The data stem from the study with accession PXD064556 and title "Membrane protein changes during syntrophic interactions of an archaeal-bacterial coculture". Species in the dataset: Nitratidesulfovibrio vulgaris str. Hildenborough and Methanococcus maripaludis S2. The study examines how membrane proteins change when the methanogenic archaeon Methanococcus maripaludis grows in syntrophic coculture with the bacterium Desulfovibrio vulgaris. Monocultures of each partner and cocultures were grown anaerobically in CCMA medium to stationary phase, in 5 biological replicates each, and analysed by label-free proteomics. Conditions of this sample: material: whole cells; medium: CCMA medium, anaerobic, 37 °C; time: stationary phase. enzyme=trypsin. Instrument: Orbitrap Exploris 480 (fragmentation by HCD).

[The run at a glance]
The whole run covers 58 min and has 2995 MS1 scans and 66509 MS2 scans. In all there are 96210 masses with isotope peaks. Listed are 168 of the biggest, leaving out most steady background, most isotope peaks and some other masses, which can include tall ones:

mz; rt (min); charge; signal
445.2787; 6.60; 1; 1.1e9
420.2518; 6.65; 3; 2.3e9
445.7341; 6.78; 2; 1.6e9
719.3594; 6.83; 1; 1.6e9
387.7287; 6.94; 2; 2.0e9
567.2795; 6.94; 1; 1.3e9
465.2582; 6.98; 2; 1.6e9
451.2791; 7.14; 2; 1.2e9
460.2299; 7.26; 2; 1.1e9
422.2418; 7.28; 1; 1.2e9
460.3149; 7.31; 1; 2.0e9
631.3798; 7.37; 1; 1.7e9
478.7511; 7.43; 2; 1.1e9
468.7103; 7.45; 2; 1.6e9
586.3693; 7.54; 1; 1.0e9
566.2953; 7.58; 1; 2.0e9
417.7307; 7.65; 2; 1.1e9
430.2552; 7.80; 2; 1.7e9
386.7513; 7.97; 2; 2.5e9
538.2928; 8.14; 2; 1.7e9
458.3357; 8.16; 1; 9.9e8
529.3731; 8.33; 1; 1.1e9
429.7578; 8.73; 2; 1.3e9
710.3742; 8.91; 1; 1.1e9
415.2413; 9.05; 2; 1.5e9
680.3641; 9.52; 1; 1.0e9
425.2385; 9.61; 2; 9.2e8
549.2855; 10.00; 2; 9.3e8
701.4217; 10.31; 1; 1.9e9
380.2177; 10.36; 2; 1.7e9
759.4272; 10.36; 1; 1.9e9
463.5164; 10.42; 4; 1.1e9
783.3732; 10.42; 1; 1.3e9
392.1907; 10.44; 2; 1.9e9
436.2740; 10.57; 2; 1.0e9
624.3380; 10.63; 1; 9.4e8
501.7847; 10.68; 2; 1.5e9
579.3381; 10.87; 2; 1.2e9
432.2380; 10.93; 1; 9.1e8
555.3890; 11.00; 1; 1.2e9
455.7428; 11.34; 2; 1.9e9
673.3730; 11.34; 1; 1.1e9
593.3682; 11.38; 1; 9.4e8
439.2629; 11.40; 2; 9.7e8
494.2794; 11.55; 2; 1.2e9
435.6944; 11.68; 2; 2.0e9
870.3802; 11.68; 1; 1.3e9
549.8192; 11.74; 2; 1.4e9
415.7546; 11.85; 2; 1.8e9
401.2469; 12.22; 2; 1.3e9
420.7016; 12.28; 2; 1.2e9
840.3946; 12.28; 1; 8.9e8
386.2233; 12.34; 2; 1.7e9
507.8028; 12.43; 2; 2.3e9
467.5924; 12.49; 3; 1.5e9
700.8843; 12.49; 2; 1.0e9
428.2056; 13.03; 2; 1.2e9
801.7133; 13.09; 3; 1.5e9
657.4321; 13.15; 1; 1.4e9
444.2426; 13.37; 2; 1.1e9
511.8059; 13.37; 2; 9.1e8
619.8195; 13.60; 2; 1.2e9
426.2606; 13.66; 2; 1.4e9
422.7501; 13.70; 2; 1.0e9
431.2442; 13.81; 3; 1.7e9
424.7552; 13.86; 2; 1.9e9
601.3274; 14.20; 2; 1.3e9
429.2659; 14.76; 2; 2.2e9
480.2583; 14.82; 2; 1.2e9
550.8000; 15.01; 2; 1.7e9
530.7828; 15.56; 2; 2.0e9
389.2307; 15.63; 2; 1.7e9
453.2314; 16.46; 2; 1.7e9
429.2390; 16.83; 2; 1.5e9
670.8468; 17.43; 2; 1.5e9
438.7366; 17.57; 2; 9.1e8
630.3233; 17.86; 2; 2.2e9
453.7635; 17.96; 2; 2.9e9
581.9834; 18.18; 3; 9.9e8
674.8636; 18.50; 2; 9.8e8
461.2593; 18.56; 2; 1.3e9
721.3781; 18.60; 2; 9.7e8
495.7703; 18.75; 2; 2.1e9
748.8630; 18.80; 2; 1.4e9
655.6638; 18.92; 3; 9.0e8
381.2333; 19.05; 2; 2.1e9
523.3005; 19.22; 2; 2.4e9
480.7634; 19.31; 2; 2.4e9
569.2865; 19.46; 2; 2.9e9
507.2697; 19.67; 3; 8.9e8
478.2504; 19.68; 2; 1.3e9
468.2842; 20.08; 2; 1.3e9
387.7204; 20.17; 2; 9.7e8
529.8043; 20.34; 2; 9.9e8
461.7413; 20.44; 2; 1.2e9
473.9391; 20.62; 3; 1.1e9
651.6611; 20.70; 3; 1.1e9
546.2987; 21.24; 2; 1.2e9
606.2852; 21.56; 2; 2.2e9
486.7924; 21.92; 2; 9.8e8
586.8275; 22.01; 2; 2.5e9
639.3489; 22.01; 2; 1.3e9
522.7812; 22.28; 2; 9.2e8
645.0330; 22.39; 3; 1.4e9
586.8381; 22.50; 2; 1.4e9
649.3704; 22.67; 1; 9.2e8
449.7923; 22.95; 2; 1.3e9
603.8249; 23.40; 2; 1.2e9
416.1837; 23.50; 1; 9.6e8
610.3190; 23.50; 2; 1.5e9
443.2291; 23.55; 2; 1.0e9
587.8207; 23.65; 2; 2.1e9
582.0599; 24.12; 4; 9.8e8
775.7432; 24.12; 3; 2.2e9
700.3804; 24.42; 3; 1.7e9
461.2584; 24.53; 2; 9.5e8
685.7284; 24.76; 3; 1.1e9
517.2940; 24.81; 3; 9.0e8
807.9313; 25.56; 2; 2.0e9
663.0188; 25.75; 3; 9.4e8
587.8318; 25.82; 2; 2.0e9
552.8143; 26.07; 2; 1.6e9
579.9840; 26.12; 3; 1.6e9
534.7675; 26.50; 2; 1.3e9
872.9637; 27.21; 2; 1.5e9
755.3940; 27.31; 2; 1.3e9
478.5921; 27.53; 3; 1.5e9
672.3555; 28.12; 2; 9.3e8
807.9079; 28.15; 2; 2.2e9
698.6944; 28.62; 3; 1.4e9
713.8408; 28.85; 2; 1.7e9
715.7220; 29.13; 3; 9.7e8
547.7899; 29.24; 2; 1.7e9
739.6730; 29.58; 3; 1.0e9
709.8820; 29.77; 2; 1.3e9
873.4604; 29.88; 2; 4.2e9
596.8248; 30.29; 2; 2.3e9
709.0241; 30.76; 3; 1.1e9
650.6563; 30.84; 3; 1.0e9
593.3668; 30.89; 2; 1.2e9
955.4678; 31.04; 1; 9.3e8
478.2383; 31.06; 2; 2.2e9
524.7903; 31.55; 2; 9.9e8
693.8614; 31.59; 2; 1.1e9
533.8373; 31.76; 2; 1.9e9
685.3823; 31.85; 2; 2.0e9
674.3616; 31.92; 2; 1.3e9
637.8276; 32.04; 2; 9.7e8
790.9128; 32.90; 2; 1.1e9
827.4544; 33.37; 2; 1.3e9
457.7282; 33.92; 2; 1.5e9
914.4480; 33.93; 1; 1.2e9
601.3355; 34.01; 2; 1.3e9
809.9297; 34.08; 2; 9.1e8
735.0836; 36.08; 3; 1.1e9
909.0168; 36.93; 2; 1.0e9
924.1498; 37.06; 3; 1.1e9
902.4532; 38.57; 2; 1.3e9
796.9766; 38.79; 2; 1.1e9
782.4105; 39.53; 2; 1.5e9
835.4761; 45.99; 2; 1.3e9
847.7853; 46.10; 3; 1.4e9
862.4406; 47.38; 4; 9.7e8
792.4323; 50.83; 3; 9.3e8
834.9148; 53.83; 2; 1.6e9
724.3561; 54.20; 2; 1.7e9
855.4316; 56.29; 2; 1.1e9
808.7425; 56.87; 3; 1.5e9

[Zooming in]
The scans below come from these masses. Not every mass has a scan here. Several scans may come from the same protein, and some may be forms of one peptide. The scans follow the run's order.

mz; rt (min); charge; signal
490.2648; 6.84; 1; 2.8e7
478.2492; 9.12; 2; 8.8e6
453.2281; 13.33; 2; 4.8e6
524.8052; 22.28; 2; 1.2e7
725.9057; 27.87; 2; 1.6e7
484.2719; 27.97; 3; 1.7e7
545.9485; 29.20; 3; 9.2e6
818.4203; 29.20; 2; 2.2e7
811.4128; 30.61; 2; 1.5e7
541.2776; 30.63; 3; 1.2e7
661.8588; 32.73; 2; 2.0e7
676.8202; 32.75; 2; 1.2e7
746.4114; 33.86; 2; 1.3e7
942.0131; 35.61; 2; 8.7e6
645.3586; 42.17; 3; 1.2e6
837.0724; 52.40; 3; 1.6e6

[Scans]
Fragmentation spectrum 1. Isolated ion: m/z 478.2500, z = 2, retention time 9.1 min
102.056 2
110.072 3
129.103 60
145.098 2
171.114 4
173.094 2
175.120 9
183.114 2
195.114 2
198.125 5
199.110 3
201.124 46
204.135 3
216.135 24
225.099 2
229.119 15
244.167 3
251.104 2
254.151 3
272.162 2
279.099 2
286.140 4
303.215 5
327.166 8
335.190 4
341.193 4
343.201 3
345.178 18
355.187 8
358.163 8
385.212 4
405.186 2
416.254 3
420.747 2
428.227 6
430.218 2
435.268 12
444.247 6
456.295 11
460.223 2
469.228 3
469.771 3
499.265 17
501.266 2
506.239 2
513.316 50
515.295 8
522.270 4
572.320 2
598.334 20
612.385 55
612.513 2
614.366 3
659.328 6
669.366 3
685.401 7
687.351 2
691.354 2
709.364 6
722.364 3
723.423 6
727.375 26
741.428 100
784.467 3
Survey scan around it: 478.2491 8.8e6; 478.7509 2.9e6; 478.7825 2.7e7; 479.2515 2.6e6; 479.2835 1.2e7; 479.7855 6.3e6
Best match: DLEVASHGK (prob. 99%)
Protein: Uncharacterized protein (DVU_1520, Q72BW4, Nitratidesulfovibrio vulgaris)
Peak annotations:
102.056 2 E immonium
110.072 3 H immonium
129.103 60 y1-H2O
145.098 2 unknown
171.114 4 unknown
173.094 2 unknown
175.120 9 unknown
183.114 2 unknown
195.114 2 unknown
198.125 5 unknown
199.110 3 unknown
201.124 46 a2
204.135 3 y2
216.135 24 unknown
225.099 2 unknown
229.119 15 b2
244.167 3 unknown
251.104 2 unknown
254.151 3 unknown
272.162 2 unknown
279.099 2 unknown
286.140 4 unknown
303.215 5 unknown
327.166 8 unknown
335.190 4 unknown
341.193 4 y3
343.201 3 unknown
345.178 18 unknown
355.187 8 y7-H2O++
358.163 8 b3
385.212 4 unknown
405.186 2 unknown
416.254 3 unknown
420.747 2 unknown
428.227 6 y4
430.218 2 unknown
435.268 12 unknown
444.247 6 unknown
456.295 11 unknown
460.223 2 unknown
469.228 3 unknown
469.771 3 unknown
499.265 17 y5
501.266 2 unknown
506.239 2 unknown
513.316 50 unknown
515.295 8 unknown
522.270 4 unknown
572.320 2 unknown
598.334 20 y6
612.385 55 unknown
612.513 2 unknown
614.366 3 unknown
659.328 6 unknown
669.366 3 unknown
685.401 7 unknown
687.351 2 unknown
691.354 2 unknown
709.364 6 y7-H2O
722.364 3 unknown
723.423 6 unknown
727.375 26 y7
741.428 100 unknown
784.467 3 unknown

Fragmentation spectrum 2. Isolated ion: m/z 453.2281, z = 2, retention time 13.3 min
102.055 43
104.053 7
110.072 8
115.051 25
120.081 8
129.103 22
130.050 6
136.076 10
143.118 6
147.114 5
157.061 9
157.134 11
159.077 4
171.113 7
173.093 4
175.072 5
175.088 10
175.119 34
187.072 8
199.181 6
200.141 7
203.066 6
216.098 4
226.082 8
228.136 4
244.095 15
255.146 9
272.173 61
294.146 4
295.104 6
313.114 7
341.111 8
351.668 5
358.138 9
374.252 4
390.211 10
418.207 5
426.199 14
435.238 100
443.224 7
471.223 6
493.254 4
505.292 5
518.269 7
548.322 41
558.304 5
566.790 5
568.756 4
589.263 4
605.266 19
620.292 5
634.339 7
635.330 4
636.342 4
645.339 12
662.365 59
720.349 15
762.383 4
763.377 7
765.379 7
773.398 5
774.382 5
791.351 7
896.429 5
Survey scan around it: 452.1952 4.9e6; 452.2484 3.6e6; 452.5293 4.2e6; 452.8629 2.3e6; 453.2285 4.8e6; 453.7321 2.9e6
Best match: GGENIYPR (prob. 99%)
Protein: AMP-binding enzyme family protein (DVU_3065, Q726P1, Nitratidesulfovibrio vulgaris)
Peak annotations:
102.055 43 E immonium
104.053 7 unknown
110.072 8 unknown
115.051 25 b2
120.081 8 unknown
129.103 22 unknown
130.050 6 unknown
136.076 10 Y immonium
143.118 6 unknown
147.114 5 unknown
157.061 9 unknown
157.134 11 unknown
159.077 4 int. GE-CO
171.113 7 unknown
173.093 4 unknown
175.072 5 unknown
175.088 10 unknown
175.119 34 y1
187.072 8 int. GE
199.181 6 unknown
200.141 7 int. NI-CO
203.066 6 unknown
216.098 4 a3
226.082 8 b3-H2O
228.136 4 int. NI
244.095 15 b3
255.146 9 y2-NH3
272.173 61 y2
294.146 4 unknown
295.104 6 unknown
313.114 7 unknown
341.111 8 b4-NH3
351.668 5 unknown
358.138 9 b4
374.252 4 unknown
390.211 10 unknown
418.207 5 y3-NH3
426.199 14 unknown
435.238 100 y3
443.224 7 a5
471.223 6 b5
493.254 4 unknown
505.292 5 unknown
518.269 7 unknown
548.322 41 y4
558.304 5 unknown
566.790 5 unknown
568.756 4 unknown
589.263 4 unknown
605.266 19 unknown
620.292 5 unknown
634.339 7 unknown
635.330 4 unknown
636.342 4 unknown
645.339 12 y5-NH3
662.365 59 y5
720.349 15 unknown
762.383 4 unknown
763.377 7 unknown
765.379 7 unknown
773.398 5 y6-H2O
774.382 5 y6-NH3
791.351 7 unknown
896.429 5 unknown
Looks chimeric with: SDEEMEEMAKR, 3+, precursor 452.19. Ions: 203.066 is b2 | 374.252 is y3 | 505.292 is y4 | 634.339 is y5 | 763.377 is y6

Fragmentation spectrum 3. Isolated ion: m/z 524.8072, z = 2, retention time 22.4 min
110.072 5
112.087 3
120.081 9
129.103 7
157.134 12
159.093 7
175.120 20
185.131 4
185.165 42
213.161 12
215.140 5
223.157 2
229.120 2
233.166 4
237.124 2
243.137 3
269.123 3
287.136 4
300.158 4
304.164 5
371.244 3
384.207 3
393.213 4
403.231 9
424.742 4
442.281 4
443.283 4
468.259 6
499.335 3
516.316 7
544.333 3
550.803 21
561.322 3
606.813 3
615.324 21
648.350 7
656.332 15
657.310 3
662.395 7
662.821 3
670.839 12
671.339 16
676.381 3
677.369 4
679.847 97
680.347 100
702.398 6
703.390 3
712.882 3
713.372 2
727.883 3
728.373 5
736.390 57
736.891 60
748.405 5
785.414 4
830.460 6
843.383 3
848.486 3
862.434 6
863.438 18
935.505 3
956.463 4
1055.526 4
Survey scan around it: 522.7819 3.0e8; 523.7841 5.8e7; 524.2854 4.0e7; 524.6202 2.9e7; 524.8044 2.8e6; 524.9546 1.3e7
Best match: ISWYKVPR (prob. 90%)
Protein: AMP-binding enzyme family protein (DVU_3065, Q726P1, Nitratidesulfovibrio vulgaris)
Peak annotations:
110.072 5 unknown
112.087 3 R-NH3 immonium
120.081 9 unknown
129.103 7 unknown
157.134 12 unknown
159.093 7 W immonium
175.120 20 y1
185.131 4 unknown
185.165 42 unknown
213.161 12 unknown
215.140 5 unknown
223.157 2 unknown
229.120 2 unknown
233.166 4 unknown
237.124 2 unknown
243.137 3 unknown
269.123 3 unknown
287.136 4 unknown
300.158 4 unknown
304.164 5 unknown
371.244 3 y3
384.207 3 unknown
393.213 4 unknown
403.231 9 unknown
424.742 4 y6++
442.281 4 unknown
443.283 4 unknown
468.259 6 y7++
499.335 3 y4
516.316 7 unknown
544.333 3 unknown
550.803 21 unknown
561.322 3 unknown
606.813 3 unknown
615.324 21 unknown
648.350 7 unknown
656.332 15 unknown
657.310 3 unknown
662.395 7 y5
662.821 3 unknown
670.839 12 unknown
671.339 16 unknown
676.381 3 unknown
677.369 4 unknown
679.847 97 unknown
680.347 100 unknown
702.398 6 unknown
703.390 3 unknown
712.882 3 unknown
713.372 2 unknown
727.883 3 unknown
728.373 5 unknown
736.390 57 unknown
736.891 60 unknown
748.405 5 unknown
785.414 4 unknown
830.460 6 unknown
843.383 3 unknown
848.486 3 y6
862.434 6 unknown
863.438 18 unknown
935.505 3 y7
956.463 4 unknown
1055.526 4 unknown

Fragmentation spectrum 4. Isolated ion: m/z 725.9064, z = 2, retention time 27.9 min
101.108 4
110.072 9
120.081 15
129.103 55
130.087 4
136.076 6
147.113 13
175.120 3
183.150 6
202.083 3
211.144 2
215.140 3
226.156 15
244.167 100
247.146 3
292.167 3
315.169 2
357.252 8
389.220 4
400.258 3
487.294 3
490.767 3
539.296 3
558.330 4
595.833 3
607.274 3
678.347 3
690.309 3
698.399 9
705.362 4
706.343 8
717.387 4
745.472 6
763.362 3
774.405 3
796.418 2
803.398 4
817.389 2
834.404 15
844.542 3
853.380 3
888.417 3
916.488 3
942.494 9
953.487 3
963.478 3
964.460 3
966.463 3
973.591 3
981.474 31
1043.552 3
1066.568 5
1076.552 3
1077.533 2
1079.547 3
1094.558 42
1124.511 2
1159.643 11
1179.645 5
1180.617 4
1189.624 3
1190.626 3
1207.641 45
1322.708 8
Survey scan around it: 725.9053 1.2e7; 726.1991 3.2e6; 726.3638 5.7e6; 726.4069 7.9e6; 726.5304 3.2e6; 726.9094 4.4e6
Best match: KYGEEVGAFIIPK (prob. 99%)
Protein: AMP-binding enzyme family protein (DVU_3065, Q726P1, Nitratidesulfovibrio vulgaris)
Peak annotations:
101.108 4 a1
110.072 9 unknown
120.081 15 F immonium
129.103 55 y1-H2O
130.087 4 y1-NH3
136.076 6 Y immonium
147.113 13 y1
175.120 3 unknown
183.150 6 int. IP-CO
202.083 3 unknown
211.144 2 int. IP
215.140 3 unknown
226.156 15 y2-H2O
244.167 100 y2
247.146 3 unknown
292.167 3 b2
315.169 2 unknown
357.252 8 y3
389.220 4 int. GAFI
400.258 3 unknown
487.294 3 y9++
490.767 3 unknown
539.296 3 unknown
558.330 4 unknown
595.833 3 unknown
607.274 3 b5
678.347 3 a6
690.309 3 unknown
698.399 9 unknown
705.362 4 unknown
706.343 8 b6
717.387 4 parent-NH3++
745.472 6 y7
763.362 3 b7
774.405 3 unknown
796.418 2 unknown
803.398 4 unknown
817.389 2 unknown
834.404 15 b8
844.542 3 unknown
853.380 3 unknown
888.417 3 unknown
916.488 3 unknown
942.494 9 unknown
953.487 3 unknown
963.478 3 unknown
964.460 3 unknown
966.463 3 unknown
973.591 3 unknown
981.474 31 b9
1043.552 3 unknown
1066.568 5 a10
1076.552 3 b10-H2O
1077.533 2 b10-NH3
1079.547 3 unknown
1094.558 42 b10
1124.511 2 unknown
1159.643 11 y11
1179.645 5 a11
1180.617 4 unknown
1189.624 3 b11-H2O
1190.626 3 b11-NH3
1207.641 45 b11
1322.708 8 y12

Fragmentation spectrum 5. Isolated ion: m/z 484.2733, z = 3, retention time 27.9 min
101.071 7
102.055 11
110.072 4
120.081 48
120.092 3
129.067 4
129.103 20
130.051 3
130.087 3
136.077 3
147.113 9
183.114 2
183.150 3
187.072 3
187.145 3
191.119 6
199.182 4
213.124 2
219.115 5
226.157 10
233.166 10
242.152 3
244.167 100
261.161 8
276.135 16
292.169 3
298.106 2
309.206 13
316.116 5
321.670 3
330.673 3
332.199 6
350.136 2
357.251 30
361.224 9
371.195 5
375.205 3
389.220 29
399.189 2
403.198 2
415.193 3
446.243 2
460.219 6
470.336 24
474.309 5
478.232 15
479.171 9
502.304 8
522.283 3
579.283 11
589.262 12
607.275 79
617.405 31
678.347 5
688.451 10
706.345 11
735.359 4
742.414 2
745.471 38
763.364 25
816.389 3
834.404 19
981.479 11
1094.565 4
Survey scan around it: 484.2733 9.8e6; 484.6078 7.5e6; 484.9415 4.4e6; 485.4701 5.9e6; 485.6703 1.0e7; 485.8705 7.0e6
Same neutral mass as scan 4, at another charge and at about the same time. Recurring here: scan 4's b7, b8, b9, b10, y1, y2, y3 and y7.
Best match: KYGEEVGAFIIPK (prob. 99%)
Protein: AMP-binding enzyme family protein (DVU_3065, Q726P1, Nitratidesulfovibrio vulgaris)
Peak annotations:
101.071 7 int. GA-CO
102.055 11 E immonium
110.072 4 unknown
120.081 48 F immonium
120.092 3 unknown
129.067 4 int. GA
129.103 20 y1-H2O
130.051 3 unknown
130.087 3 y1-NH3
136.077 3 Y immonium
147.113 9 y1
183.114 2 unknown
183.150 3 unknown
187.072 3 int. GE
187.145 3 unknown
191.119 6 int. AF-CO
199.182 4 unknown
213.124 2 unknown
219.115 5 int. AF
226.157 10 y2-H2O
233.166 10 int. FI-CO
242.152 3 unknown
244.167 100 y2
261.161 8 int. FI
276.135 16 int. GAF
292.169 3 b2
298.106 2 int. GEE-H2O
309.206 13 y5++
316.116 5 int. GEE
321.670 3 unknown
330.673 3 unknown
332.199 6 int. AFI
350.136 2 int. YGE
357.251 30 y3
361.224 9 unknown
371.195 5 unknown
375.205 3 int. VGAF
389.220 29 int. GAFI
399.189 2 unknown
403.198 2 unknown
415.193 3 unknown
446.243 2 unknown
460.219 6 b4-H2O
470.336 24 y4
474.309 5 unknown
478.232 15 b4
479.171 9 unknown
502.304 8 unknown
522.283 3 unknown
579.283 11 a5
589.262 12 b5-H2O
607.275 79 b5
617.405 31 y5
678.347 5 a6
688.451 10 unknown
706.345 11 b6
735.359 4 unknown
742.414 2 unknown
745.471 38 y7
763.364 25 b7
816.389 3 b8-H2O
834.404 19 b8
981.479 11 b9
1094.565 4 b10

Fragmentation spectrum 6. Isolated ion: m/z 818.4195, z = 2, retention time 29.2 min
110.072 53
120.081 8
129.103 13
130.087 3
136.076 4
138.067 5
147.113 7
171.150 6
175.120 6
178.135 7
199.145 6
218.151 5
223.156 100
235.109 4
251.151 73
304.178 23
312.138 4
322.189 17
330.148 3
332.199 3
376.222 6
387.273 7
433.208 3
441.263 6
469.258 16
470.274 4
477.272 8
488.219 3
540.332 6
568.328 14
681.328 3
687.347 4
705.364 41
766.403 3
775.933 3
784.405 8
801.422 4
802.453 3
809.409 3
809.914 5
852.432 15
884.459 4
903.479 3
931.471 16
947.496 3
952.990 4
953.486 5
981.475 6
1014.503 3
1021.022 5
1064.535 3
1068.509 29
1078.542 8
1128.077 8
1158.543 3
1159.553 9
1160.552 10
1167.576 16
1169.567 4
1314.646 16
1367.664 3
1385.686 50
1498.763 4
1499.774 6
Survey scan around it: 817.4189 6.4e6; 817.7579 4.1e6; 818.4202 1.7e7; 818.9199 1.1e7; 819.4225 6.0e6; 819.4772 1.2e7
Best match: HIAFVSEFPMTASAK (prob. 99%)
Protein: AMP-binding enzyme family protein (DVU_3065, Q726P1, Nitratidesulfovibrio vulgaris)
Peak annotations:
110.072 53 H immonium
120.081 8 F immonium
129.103 13 y1-H2O
130.087 3 y1-NH3
136.076 4 unknown
138.067 5 unknown
147.113 7 y1
171.150 6 unknown
175.120 6 unknown
178.135 7 unknown
199.145 6 unknown
218.151 5 y2
223.156 100 a2
235.109 4 unknown
251.151 73 b2
304.178 23 b3-H2O
312.138 4 int. PMT-H2O
322.189 17 b3
330.148 3 int. PMT
332.199 3 int. IAF
376.222 6 y4
387.273 7 unknown
433.208 3 unknown
441.263 6 a4
469.258 16 b4
470.274 4 unknown
477.272 8 y5
488.219 3 int. PMTAS
540.332 6 a5
568.328 14 b5
681.328 3 unknown
687.347 4 y7-H2O
705.364 41 y7
766.403 3 unknown
775.933 3 unknown
784.405 8 b7
801.422 4 unknown
802.453 3 unknown
809.409 3 parent-H2O++
809.914 5 parent-H2O++ isotope
852.432 15 y8
884.459 4 unknown
903.479 3 a8
931.471 16 b8
947.496 3 unknown
952.990 4 unknown
953.486 5 unknown
981.475 6 y9
1014.503 3 unknown
1021.022 5 unknown
1064.535 3 unknown
1068.509 29 y10
1078.542 8 unknown
1128.077 8 unknown
1158.543 3 unknown
1159.553 9 unknown
1160.552 10 unknown
1167.576 16 y11
1169.567 4 unknown
1314.646 16 y12
1367.664 3 y13-H2O
1385.686 50 y13
1498.763 4 y14
1499.774 6 y14 isotope

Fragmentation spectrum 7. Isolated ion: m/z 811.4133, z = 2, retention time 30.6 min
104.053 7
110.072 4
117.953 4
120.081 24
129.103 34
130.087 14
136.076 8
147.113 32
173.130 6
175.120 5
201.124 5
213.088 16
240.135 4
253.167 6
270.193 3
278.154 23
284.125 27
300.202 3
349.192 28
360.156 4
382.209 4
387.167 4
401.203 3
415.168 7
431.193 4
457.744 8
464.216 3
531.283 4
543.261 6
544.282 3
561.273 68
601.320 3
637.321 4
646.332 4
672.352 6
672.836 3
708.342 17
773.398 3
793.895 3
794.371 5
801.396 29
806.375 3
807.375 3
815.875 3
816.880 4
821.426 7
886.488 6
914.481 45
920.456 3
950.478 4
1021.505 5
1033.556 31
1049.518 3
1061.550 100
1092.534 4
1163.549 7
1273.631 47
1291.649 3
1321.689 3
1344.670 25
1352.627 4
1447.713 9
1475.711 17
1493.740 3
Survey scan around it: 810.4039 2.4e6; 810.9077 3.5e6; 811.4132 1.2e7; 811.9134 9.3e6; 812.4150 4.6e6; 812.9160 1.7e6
Best match: LREMAAELFPDAMK (prob. 99%)
Protein: AMP-binding enzyme family protein (DVU_3065, Q726P1, Nitratidesulfovibrio vulgaris)
Peak annotations:
104.053 7 M immonium
110.072 4 unknown
117.953 4 unknown
120.081 24 F immonium
129.103 34 y1-H2O
130.087 14 y1-NH3
136.076 8 unknown
147.113 32 y1
173.130 6 unknown
175.120 5 unknown
201.124 5 unknown
213.088 16 int. PD
240.135 4 unknown
253.167 6 b2-NH3
270.193 3 b2
278.154 23 y2
284.125 27 int. PDA
300.202 3 unknown
349.192 28 y3
360.156 4 int. FPD
382.209 4 b3-NH3
387.167 4 unknown
401.203 3 b7++
415.168 7 int. PDAM
431.193 4 int. FPDA
457.744 8 b8++
464.216 3 y4
531.283 4 b9++
543.261 6 y5-H2O
544.282 3 unknown
561.273 68 y5
601.320 3 b5
637.321 4 b11++
646.332 4 unknown
672.352 6 b6
672.836 3 b12++
708.342 17 y6
773.398 3 a7
793.895 3 unknown
794.371 5 unknown
801.396 29 b7
806.375 3 unknown
807.375 3 unknown
815.875 3 unknown
816.880 4 unknown
821.426 7 y7
886.488 6 a8
914.481 45 b8
920.456 3 unknown
950.478 4 y8
1021.505 5 y9
1033.556 31 a9
1049.518 3 unknown
1061.550 100 b9
1092.534 4 unknown
1163.549 7 unknown
1273.631 47 b11
1291.649 3 unknown
1321.689 3 unknown
1344.670 25 b12
1352.627 4 y12
1447.713 9 a13
1475.711 17 b13
1493.740 3 unknown

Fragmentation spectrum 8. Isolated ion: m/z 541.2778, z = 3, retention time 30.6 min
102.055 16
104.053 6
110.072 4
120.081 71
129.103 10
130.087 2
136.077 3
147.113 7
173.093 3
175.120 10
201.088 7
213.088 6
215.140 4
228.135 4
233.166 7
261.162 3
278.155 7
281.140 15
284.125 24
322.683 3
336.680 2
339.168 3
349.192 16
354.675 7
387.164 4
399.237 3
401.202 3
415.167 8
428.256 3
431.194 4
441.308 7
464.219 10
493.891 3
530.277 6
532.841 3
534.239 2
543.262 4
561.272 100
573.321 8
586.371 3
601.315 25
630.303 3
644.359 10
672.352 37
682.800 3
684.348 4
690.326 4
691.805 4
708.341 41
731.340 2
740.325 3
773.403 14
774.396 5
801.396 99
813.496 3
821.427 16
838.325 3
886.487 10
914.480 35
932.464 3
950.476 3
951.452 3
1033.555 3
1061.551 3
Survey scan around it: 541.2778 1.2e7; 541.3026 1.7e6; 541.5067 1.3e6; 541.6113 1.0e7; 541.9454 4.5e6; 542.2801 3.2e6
Same neutral mass as scan 7, at another charge and at about the same time. Recurring here: that scan's y1, y2, y3, y4, y5, y6, y7 and y8.
Best match: LREMAAELFPDAMK (prob. 99%)
Protein: AMP-binding enzyme family protein (DVU_3065, Q726P1, Nitratidesulfovibrio vulgaris)
Peak annotations:
102.055 16 E immonium
104.053 6 M immonium
110.072 4 unknown
120.081 71 F immonium
129.103 10 y1-H2O
130.087 2 y1-NH3
136.077 3 unknown
147.113 7 y1
173.093 3 int. AE-CO
175.120 10 unknown
201.088 7 int. AE
213.088 6 int. PD
215.140 4 unknown
228.135 4 unknown
233.166 7 int. LF-CO
261.162 3 int. LF
278.155 7 y2
281.140 15 y5++
284.125 24 int. PDA
322.683 3 unknown
336.680 2 b6++
339.168 3 unknown
349.192 16 y3
354.675 7 y6++
387.164 4 unknown
399.237 3 b3
401.202 3 b7++
415.167 8 int. PDAM
428.256 3 unknown
431.194 4 int. FPDA
441.308 7 unknown
464.219 10 y4
493.891 3 unknown
530.277 6 b4
532.841 3 unknown
534.239 2 unknown
543.262 4 y5-H2O
561.272 100 y5
573.321 8 a5
586.371 3 unknown
601.315 25 b5
630.303 3 unknown
644.359 10 a6
672.352 37 b6
682.800 3 unknown
684.348 4 unknown
690.326 4 y6-H2O
691.805 4 unknown
708.341 41 y6
731.340 2 unknown
740.325 3 unknown
773.403 14 a7
774.396 5 unknown
801.396 99 b7
813.496 3 unknown
821.427 16 y7
838.325 3 unknown
886.487 10 a8
914.480 35 b8
932.464 3 y8-H2O
950.476 3 y8
951.452 3 unknown
1033.555 3 a9
1061.551 3 b9

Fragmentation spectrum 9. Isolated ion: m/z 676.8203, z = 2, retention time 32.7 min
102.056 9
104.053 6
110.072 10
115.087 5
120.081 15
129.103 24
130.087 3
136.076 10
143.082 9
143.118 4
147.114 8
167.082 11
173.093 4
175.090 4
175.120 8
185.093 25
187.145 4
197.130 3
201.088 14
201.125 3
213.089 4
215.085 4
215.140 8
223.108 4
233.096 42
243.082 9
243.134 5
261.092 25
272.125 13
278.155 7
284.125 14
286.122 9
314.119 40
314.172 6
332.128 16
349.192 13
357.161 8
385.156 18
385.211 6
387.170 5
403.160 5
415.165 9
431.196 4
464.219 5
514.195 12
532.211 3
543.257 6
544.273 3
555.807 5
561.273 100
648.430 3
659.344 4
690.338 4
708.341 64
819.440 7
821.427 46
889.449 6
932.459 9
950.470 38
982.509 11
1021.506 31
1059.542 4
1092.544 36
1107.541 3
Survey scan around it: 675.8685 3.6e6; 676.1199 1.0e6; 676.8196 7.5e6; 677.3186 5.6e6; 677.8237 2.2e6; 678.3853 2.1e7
Against scan 8, the neutral mass is about 269.19 Da lighter. Shared peaks include that scan's y1, y2, y3, y4, y5, y6, y7 and y8. Moved by the same mass: scan 8's b4 to 261.092 (b2 here), b5 to 332.128 (b3 here), b7 to 532.211 (b5 here).
Best match: EMAAELFPDAMK (prob. 99%)
Protein: AMP-binding enzyme family protein (DVU_3065, Q726P1, Nitratidesulfovibrio vulgaris)
Peak annotations:
102.056 9 a1
104.053 6 M immonium
110.072 10 unknown
115.087 5 int. AA-CO
120.081 15 F immonium
129.103 24 y1-H2O
130.087 3 y1-NH3
136.076 10 unknown
143.082 9 int. AA
143.118 4 unknown
147.114 8 y1
167.082 11 unknown
173.093 4 int. AE-CO
175.090 4 unknown
175.120 8 unknown
185.093 25 int. PD-CO
187.145 4 unknown
197.130 3 unknown
201.088 14 int. AE
201.125 3 unknown
213.089 4 int. PD
215.085 4 unknown
215.140 8 int. EL-CO
223.108 4 unknown
233.096 42 a2
243.082 9 b2-H2O
243.134 5 int. EL
261.092 25 b2
272.125 13 int. AAE
278.155 7 y2
284.125 14 int. PDA
286.122 9 unknown
314.119 40 b3-H2O
314.172 6 int. AEL
332.128 16 b3
349.192 13 y3
357.161 8 unknown
385.156 18 b4-H2O
385.211 6 int. AAEL
387.170 5 unknown
403.160 5 unknown
415.165 9 int. PDAM
431.196 4 int. FPDA
464.219 5 y4
514.195 12 b5-H2O
532.211 3 b5
543.257 6 y5-H2O
544.273 3 unknown
555.807 5 unknown
561.273 100 y5
648.430 3 unknown
659.344 4 unknown
690.338 4 y6-H2O
708.341 64 y6
819.440 7 unknown
821.427 46 y7
889.449 6 unknown
932.459 9 y8-H2O
950.470 38 y8
982.509 11 unknown
1021.506 31 y9
1059.542 4 unknown
1092.544 36 y10
1107.541 3 unknown

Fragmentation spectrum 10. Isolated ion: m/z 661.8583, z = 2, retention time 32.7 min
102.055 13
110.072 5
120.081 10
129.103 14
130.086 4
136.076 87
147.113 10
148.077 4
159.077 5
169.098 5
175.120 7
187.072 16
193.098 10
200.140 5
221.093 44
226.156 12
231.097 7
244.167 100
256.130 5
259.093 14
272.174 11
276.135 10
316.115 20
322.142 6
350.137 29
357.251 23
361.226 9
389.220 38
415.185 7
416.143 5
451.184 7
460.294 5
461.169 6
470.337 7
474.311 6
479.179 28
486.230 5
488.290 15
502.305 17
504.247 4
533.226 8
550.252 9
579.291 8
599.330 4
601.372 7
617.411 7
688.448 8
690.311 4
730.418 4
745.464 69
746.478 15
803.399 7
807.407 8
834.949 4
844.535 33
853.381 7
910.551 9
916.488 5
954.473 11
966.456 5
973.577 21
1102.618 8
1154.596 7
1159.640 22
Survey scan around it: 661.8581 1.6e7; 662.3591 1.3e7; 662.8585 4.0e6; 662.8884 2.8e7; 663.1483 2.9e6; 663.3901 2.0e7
Compared with scan 5, the neutral mass is about 128.10 Da lighter. Shared peaks include that scan's y1, y2, y3, y4, y5 and y7. Shifted by that mass: scan 5's b4 to 350.137 (b3 here), b5 to 479.179 (b4 here), b9 to 853.381 (b8 here), b10 to 966.456 (b9 here).
Best match: YGEEVGAFIIPK (prob. 99%)
Protein: AMP-binding enzyme family protein (DVU_3065, Q726P1, Nitratidesulfovibrio vulgaris)
Peak annotations:
102.055 13 E immonium
110.072 5 unknown
120.081 10 F immonium
129.103 14 y1-H2O
130.086 4 y1-NH3
136.076 87 Y immonium
147.113 10 y1
148.077 4 unknown
159.077 5 int. GE-CO
169.098 5 unknown
175.120 7 unknown
187.072 16 int. GE
193.098 10 a2
200.140 5 unknown
221.093 44 b2
226.156 12 y2-H2O
231.097 7 int. EE-CO
244.167 100 y2
256.130 5 unknown
259.093 14 int. EE
272.174 11 unknown
276.135 10 int. GAF
316.115 20 int. GEE
322.142 6 a3
350.137 29 b3
357.251 23 y3
361.226 9 unknown
389.220 38 int. GAFI
415.185 7 int. GEEV
416.143 5 unknown
451.184 7 a4
460.294 5 unknown
461.169 6 b4-H2O
470.337 7 y4
474.311 6 unknown
479.179 28 b4
486.230 5 unknown
488.290 15 unknown
502.305 17 unknown
504.247 4 unknown
533.226 8 unknown
550.252 9 unknown
579.291 8 unknown
599.330 4 unknown
601.372 7 unknown
617.411 7 y5
688.448 8 y6
690.311 4 unknown
730.418 4 unknown
745.464 69 y7
746.478 15 unknown
803.399 7 unknown
807.407 8 unknown
834.949 4 unknown
844.535 33 y8
853.381 7 b8
910.551 9 unknown
916.488 5 unknown
954.473 11 unknown
966.456 5 b9
973.577 21 y9
1102.618 8 y10
1154.596 7 unknown
1159.640 22 y11

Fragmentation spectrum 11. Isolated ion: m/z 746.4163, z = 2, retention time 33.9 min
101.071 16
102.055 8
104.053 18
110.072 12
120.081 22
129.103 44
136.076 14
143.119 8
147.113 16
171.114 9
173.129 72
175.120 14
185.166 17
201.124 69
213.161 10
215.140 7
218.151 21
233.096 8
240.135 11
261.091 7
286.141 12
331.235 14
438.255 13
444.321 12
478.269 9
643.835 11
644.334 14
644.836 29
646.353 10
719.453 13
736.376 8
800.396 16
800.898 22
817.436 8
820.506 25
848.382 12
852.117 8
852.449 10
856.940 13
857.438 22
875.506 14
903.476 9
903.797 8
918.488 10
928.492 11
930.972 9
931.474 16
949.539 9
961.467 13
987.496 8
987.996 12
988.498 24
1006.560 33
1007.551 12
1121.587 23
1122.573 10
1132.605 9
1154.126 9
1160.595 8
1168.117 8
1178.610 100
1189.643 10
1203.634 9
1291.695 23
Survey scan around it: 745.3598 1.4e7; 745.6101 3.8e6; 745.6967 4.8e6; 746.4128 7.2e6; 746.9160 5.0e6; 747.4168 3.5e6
Best match: SLIGDGETFQIIAK (prob. 90%)
Protein: Uncharacterized protein (DVU_1520, Q72BW4, Nitratidesulfovibrio vulgaris)
Peak annotations:
101.071 16 Q immonium
102.055 8 E immonium
104.053 18 unknown
110.072 12 unknown
120.081 22 F immonium
129.103 44 y1-H2O
136.076 14 unknown
143.119 8 int. IG-CO
147.113 16 y1
171.114 9 int. IG
173.129 72 a2
175.120 14 unknown
185.166 17 unknown
201.124 69 b2
213.161 10 unknown
215.140 7 unknown
218.151 21 y2
233.096 8 unknown
240.135 11 unknown
261.091 7 unknown
286.141 12 int. IGD
331.235 14 y3
438.255 13 unknown
444.321 12 y4
478.269 9 unknown
643.835 11 unknown
644.334 14 unknown
644.836 29 unknown
646.353 10 y12++
719.453 13 y6
736.376 8 unknown
800.396 16 unknown
800.898 22 unknown
817.436 8 unknown
820.506 25 unknown
848.382 12 unknown
852.117 8 unknown
852.449 10 unknown
856.940 13 unknown
857.438 22 unknown
875.506 14 unknown
903.476 9 unknown
903.797 8 unknown
918.488 10 unknown
928.492 11 unknown
930.972 9 unknown
931.474 16 unknown
949.539 9 y8
961.467 13 unknown
987.496 8 unknown
987.996 12 unknown
988.498 24 unknown
1006.560 33 y9
1007.551 12 unknown
1121.587 23 y10
1122.573 10 unknown
1132.605 9 unknown
1154.126 9 unknown
1160.595 8 y11-H2O
1168.117 8 unknown
1178.610 100 y11
1189.643 10 unknown
1203.634 9 unknown
1291.695 23 y12

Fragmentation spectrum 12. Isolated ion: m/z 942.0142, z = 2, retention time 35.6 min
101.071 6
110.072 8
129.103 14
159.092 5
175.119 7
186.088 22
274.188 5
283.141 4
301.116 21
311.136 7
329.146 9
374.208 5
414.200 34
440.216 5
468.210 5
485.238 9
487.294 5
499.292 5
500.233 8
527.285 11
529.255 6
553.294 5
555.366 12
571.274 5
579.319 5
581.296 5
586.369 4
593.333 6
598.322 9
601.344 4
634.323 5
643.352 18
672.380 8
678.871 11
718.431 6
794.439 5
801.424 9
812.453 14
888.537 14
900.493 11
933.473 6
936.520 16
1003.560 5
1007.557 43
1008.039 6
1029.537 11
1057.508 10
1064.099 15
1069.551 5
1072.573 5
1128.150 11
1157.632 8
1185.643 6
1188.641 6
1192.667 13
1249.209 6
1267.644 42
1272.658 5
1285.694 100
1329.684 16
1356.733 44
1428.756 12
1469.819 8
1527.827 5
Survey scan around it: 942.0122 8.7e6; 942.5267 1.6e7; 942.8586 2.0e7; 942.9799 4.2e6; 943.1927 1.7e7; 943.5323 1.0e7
Best match: NADLIAPGQDGLYPAVLR (prob. 99%)
Protein: Uncharacterized protein (DVU_1520, Q72BW4, Nitratidesulfovibrio vulgaris)
Peak annotations:
101.071 6 Q immonium
110.072 8 unknown
129.103 14 unknown
159.092 5 unknown
175.119 7 y1
186.088 22 b2
274.188 5 unknown
283.141 4 int. PGQ
301.116 21 b3
311.136 7 unknown
329.146 9 unknown
374.208 5 int. LYP
414.200 34 b4
440.216 5 unknown
468.210 5 unknown
485.238 9 unknown
487.294 5 unknown
499.292 5 a5
500.233 8 unknown
527.285 11 b5
529.255 6 unknown
553.294 5 unknown
555.366 12 y5
571.274 5 unknown
579.319 5 unknown
581.296 5 b6-NH3
586.369 4 unknown
593.333 6 unknown
598.322 9 b6
601.344 4 unknown
634.323 5 unknown
643.352 18 y12++
672.380 8 unknown
678.871 11 y13++
718.431 6 y6
794.439 5 unknown
801.424 9 unknown
812.453 14 unknown
888.537 14 y8
900.493 11 unknown
933.473 6 unknown
936.520 16 unknown
1003.560 5 y9
1007.557 43 unknown
1008.039 6 unknown
1029.537 11 unknown
1057.508 10 unknown
1064.099 15 unknown
1069.551 5 unknown
1072.573 5 unknown
1128.150 11 unknown
1157.632 8 unknown
1185.643 6 unknown
1188.641 6 y11
1192.667 13 unknown
1249.209 6 unknown
1267.644 42 unknown
1272.658 5 unknown
1285.694 100 y12
1329.684 16 unknown
1356.733 44 y13
1428.756 12 unknown
1469.819 8 y14
1527.827 5 unknown
Looks chimeric with: EAQLEKIPYILVVGDKEVEAGGVNVR, 3+, precursor 942.53. Ions: 274.188 is y2 | 329.146 is b3 | 571.274 is b5 | 601.344 is y6 | 672.380 is y7 | 801.424 is y8 | 812.453 is b7 | 900.493 is y9 | 1029.537 is y10 | 1072.573 is b9 | 1157.632 is y11 | 1272.658 is y12 | 1329.684 is y13 | 1428.756 is y14 | 1527.827 is y15

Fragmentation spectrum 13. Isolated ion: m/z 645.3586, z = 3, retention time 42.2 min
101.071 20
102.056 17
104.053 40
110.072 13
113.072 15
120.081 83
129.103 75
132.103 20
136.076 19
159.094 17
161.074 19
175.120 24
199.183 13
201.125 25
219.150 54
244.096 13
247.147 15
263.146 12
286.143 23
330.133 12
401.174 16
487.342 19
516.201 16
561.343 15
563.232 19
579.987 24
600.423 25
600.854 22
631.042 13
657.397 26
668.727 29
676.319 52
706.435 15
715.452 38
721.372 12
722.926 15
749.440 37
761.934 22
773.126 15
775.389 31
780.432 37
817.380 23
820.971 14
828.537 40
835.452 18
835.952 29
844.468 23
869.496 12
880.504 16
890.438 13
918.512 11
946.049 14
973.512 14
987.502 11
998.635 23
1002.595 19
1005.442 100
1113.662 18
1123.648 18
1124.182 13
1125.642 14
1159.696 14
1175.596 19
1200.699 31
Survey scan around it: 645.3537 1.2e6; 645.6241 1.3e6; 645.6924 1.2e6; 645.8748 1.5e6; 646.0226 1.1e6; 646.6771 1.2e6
Best match: VFQDMLSDGILDIAIRK (prob. 99%)
Protein: Uncharacterized protein (DVU_1520, Q72BW4, Nitratidesulfovibrio vulgaris)
Peak annotations:
101.071 20 Q immonium
102.056 17 unknown
104.053 40 M immonium
110.072 13 unknown
113.072 15 unknown
120.081 83 F immonium
129.103 75 y1-H2O
132.103 20 unknown
136.076 19 unknown
159.094 17 unknown
161.074 19 unknown
175.120 24 unknown
199.183 13 unknown
201.125 25 unknown
219.150 54 a2
244.096 13 unknown
247.147 15 b2
263.146 12 unknown
286.143 23 int. DGI
330.133 12 unknown
401.174 16 unknown
487.342 19 y4
516.201 16 unknown
561.343 15 unknown
563.232 19 unknown
579.987 24 unknown
600.423 25 y5
600.854 22 y11++
631.042 13 unknown
657.397 26 y12++
668.727 29 unknown
676.319 52 unknown
706.435 15 unknown
715.452 38 y6
721.372 12 unknown
722.926 15 y13++
749.440 37 unknown
761.934 22 unknown
773.126 15 unknown
775.389 31 unknown
780.432 37 y14++
817.380 23 unknown
820.971 14 unknown
828.537 40 y7
835.452 18 y15-H2O++
835.952 29 y15-NH3++
844.468 23 y15++
869.496 12 unknown
880.504 16 unknown
890.438 13 unknown
918.512 11 unknown
946.049 14 unknown
973.512 14 unknown
987.502 11 unknown
998.635 23 y9
1002.595 19 unknown
1005.442 100 unknown
1113.662 18 y10
1123.648 18 unknown
1124.182 13 unknown
1125.642 14 unknown
1159.696 14 unknown
1175.596 19 unknown
1200.699 31 y11

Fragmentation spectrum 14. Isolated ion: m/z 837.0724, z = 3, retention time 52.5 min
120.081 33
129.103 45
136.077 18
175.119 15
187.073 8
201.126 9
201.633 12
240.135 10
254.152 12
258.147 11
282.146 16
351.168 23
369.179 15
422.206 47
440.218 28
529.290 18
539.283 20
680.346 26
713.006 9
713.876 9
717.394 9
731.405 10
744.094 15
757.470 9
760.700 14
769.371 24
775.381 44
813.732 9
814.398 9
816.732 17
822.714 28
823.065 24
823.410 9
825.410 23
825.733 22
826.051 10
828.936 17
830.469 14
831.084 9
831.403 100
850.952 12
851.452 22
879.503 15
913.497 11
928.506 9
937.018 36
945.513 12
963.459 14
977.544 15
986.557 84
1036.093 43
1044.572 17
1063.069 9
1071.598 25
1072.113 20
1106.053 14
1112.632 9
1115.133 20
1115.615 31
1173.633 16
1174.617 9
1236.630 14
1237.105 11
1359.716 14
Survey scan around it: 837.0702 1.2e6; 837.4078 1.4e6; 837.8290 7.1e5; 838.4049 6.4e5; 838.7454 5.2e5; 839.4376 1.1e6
Best match: unidentified

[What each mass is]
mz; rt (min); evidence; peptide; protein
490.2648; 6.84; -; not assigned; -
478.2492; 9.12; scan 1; DLEVASHGK; Uncharacterized protein (Q72BW4)
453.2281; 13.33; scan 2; GGENIYPR; AMP-binding enzyme family protein (Q726P1)
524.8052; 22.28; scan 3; ISWYKVPR; AMP-binding enzyme family protein (Q726P1)
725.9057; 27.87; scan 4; KYGEEVGAFIIPK; AMP-binding enzyme family protein (Q726P1)
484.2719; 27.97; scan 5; KYGEEVGAFIIPK; AMP-binding enzyme family protein (Q726P1)
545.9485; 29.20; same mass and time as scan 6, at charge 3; HIAFVSEFPMTASAK; AMP-binding enzyme family protein (Q726P1)
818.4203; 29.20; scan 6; HIAFVSEFPMTASAK; AMP-binding enzyme family protein (Q726P1)
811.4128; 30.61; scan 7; LREMAAELFPDAMK; AMP-binding enzyme family protein (Q726P1)
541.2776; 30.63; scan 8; LREMAAELFPDAMK; AMP-binding enzyme family protein (Q726P1)
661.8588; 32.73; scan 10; YGEEVGAFIIPK; AMP-binding enzyme family protein (Q726P1)
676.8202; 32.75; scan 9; EMAAELFPDAMK; AMP-binding enzyme family protein (Q726P1)
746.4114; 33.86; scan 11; SLIGDGETFQIIAK; Uncharacterized protein (Q72BW4)
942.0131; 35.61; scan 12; NADLIAPGQDGLYPAVLR; Uncharacterized protein (Q72BW4)
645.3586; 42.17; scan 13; VFQDMLSDGILDIAIRK; Uncharacterized protein (Q72BW4)
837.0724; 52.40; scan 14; not assigned; -

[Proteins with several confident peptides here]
- Scans 1, 11, 12 and 13: 4 peptides of Uncharacterized protein (DVU_1520, Q72BW4, Nitratidesulfovibrio vulgaris). These scans cover residues 58-89, 258-274 and 320-328 of its 328 residues.
- Scans 2, 3, 4, 5, 6, 7, 8, 9 and 10: 7 peptides of AMP-binding enzyme family protein (DVU_3065, Q726P1, Nitratidesulfovibrio vulgaris). These scans cover residues 448-455, 479-491, 509-531 and 537-550 of its 550 residues.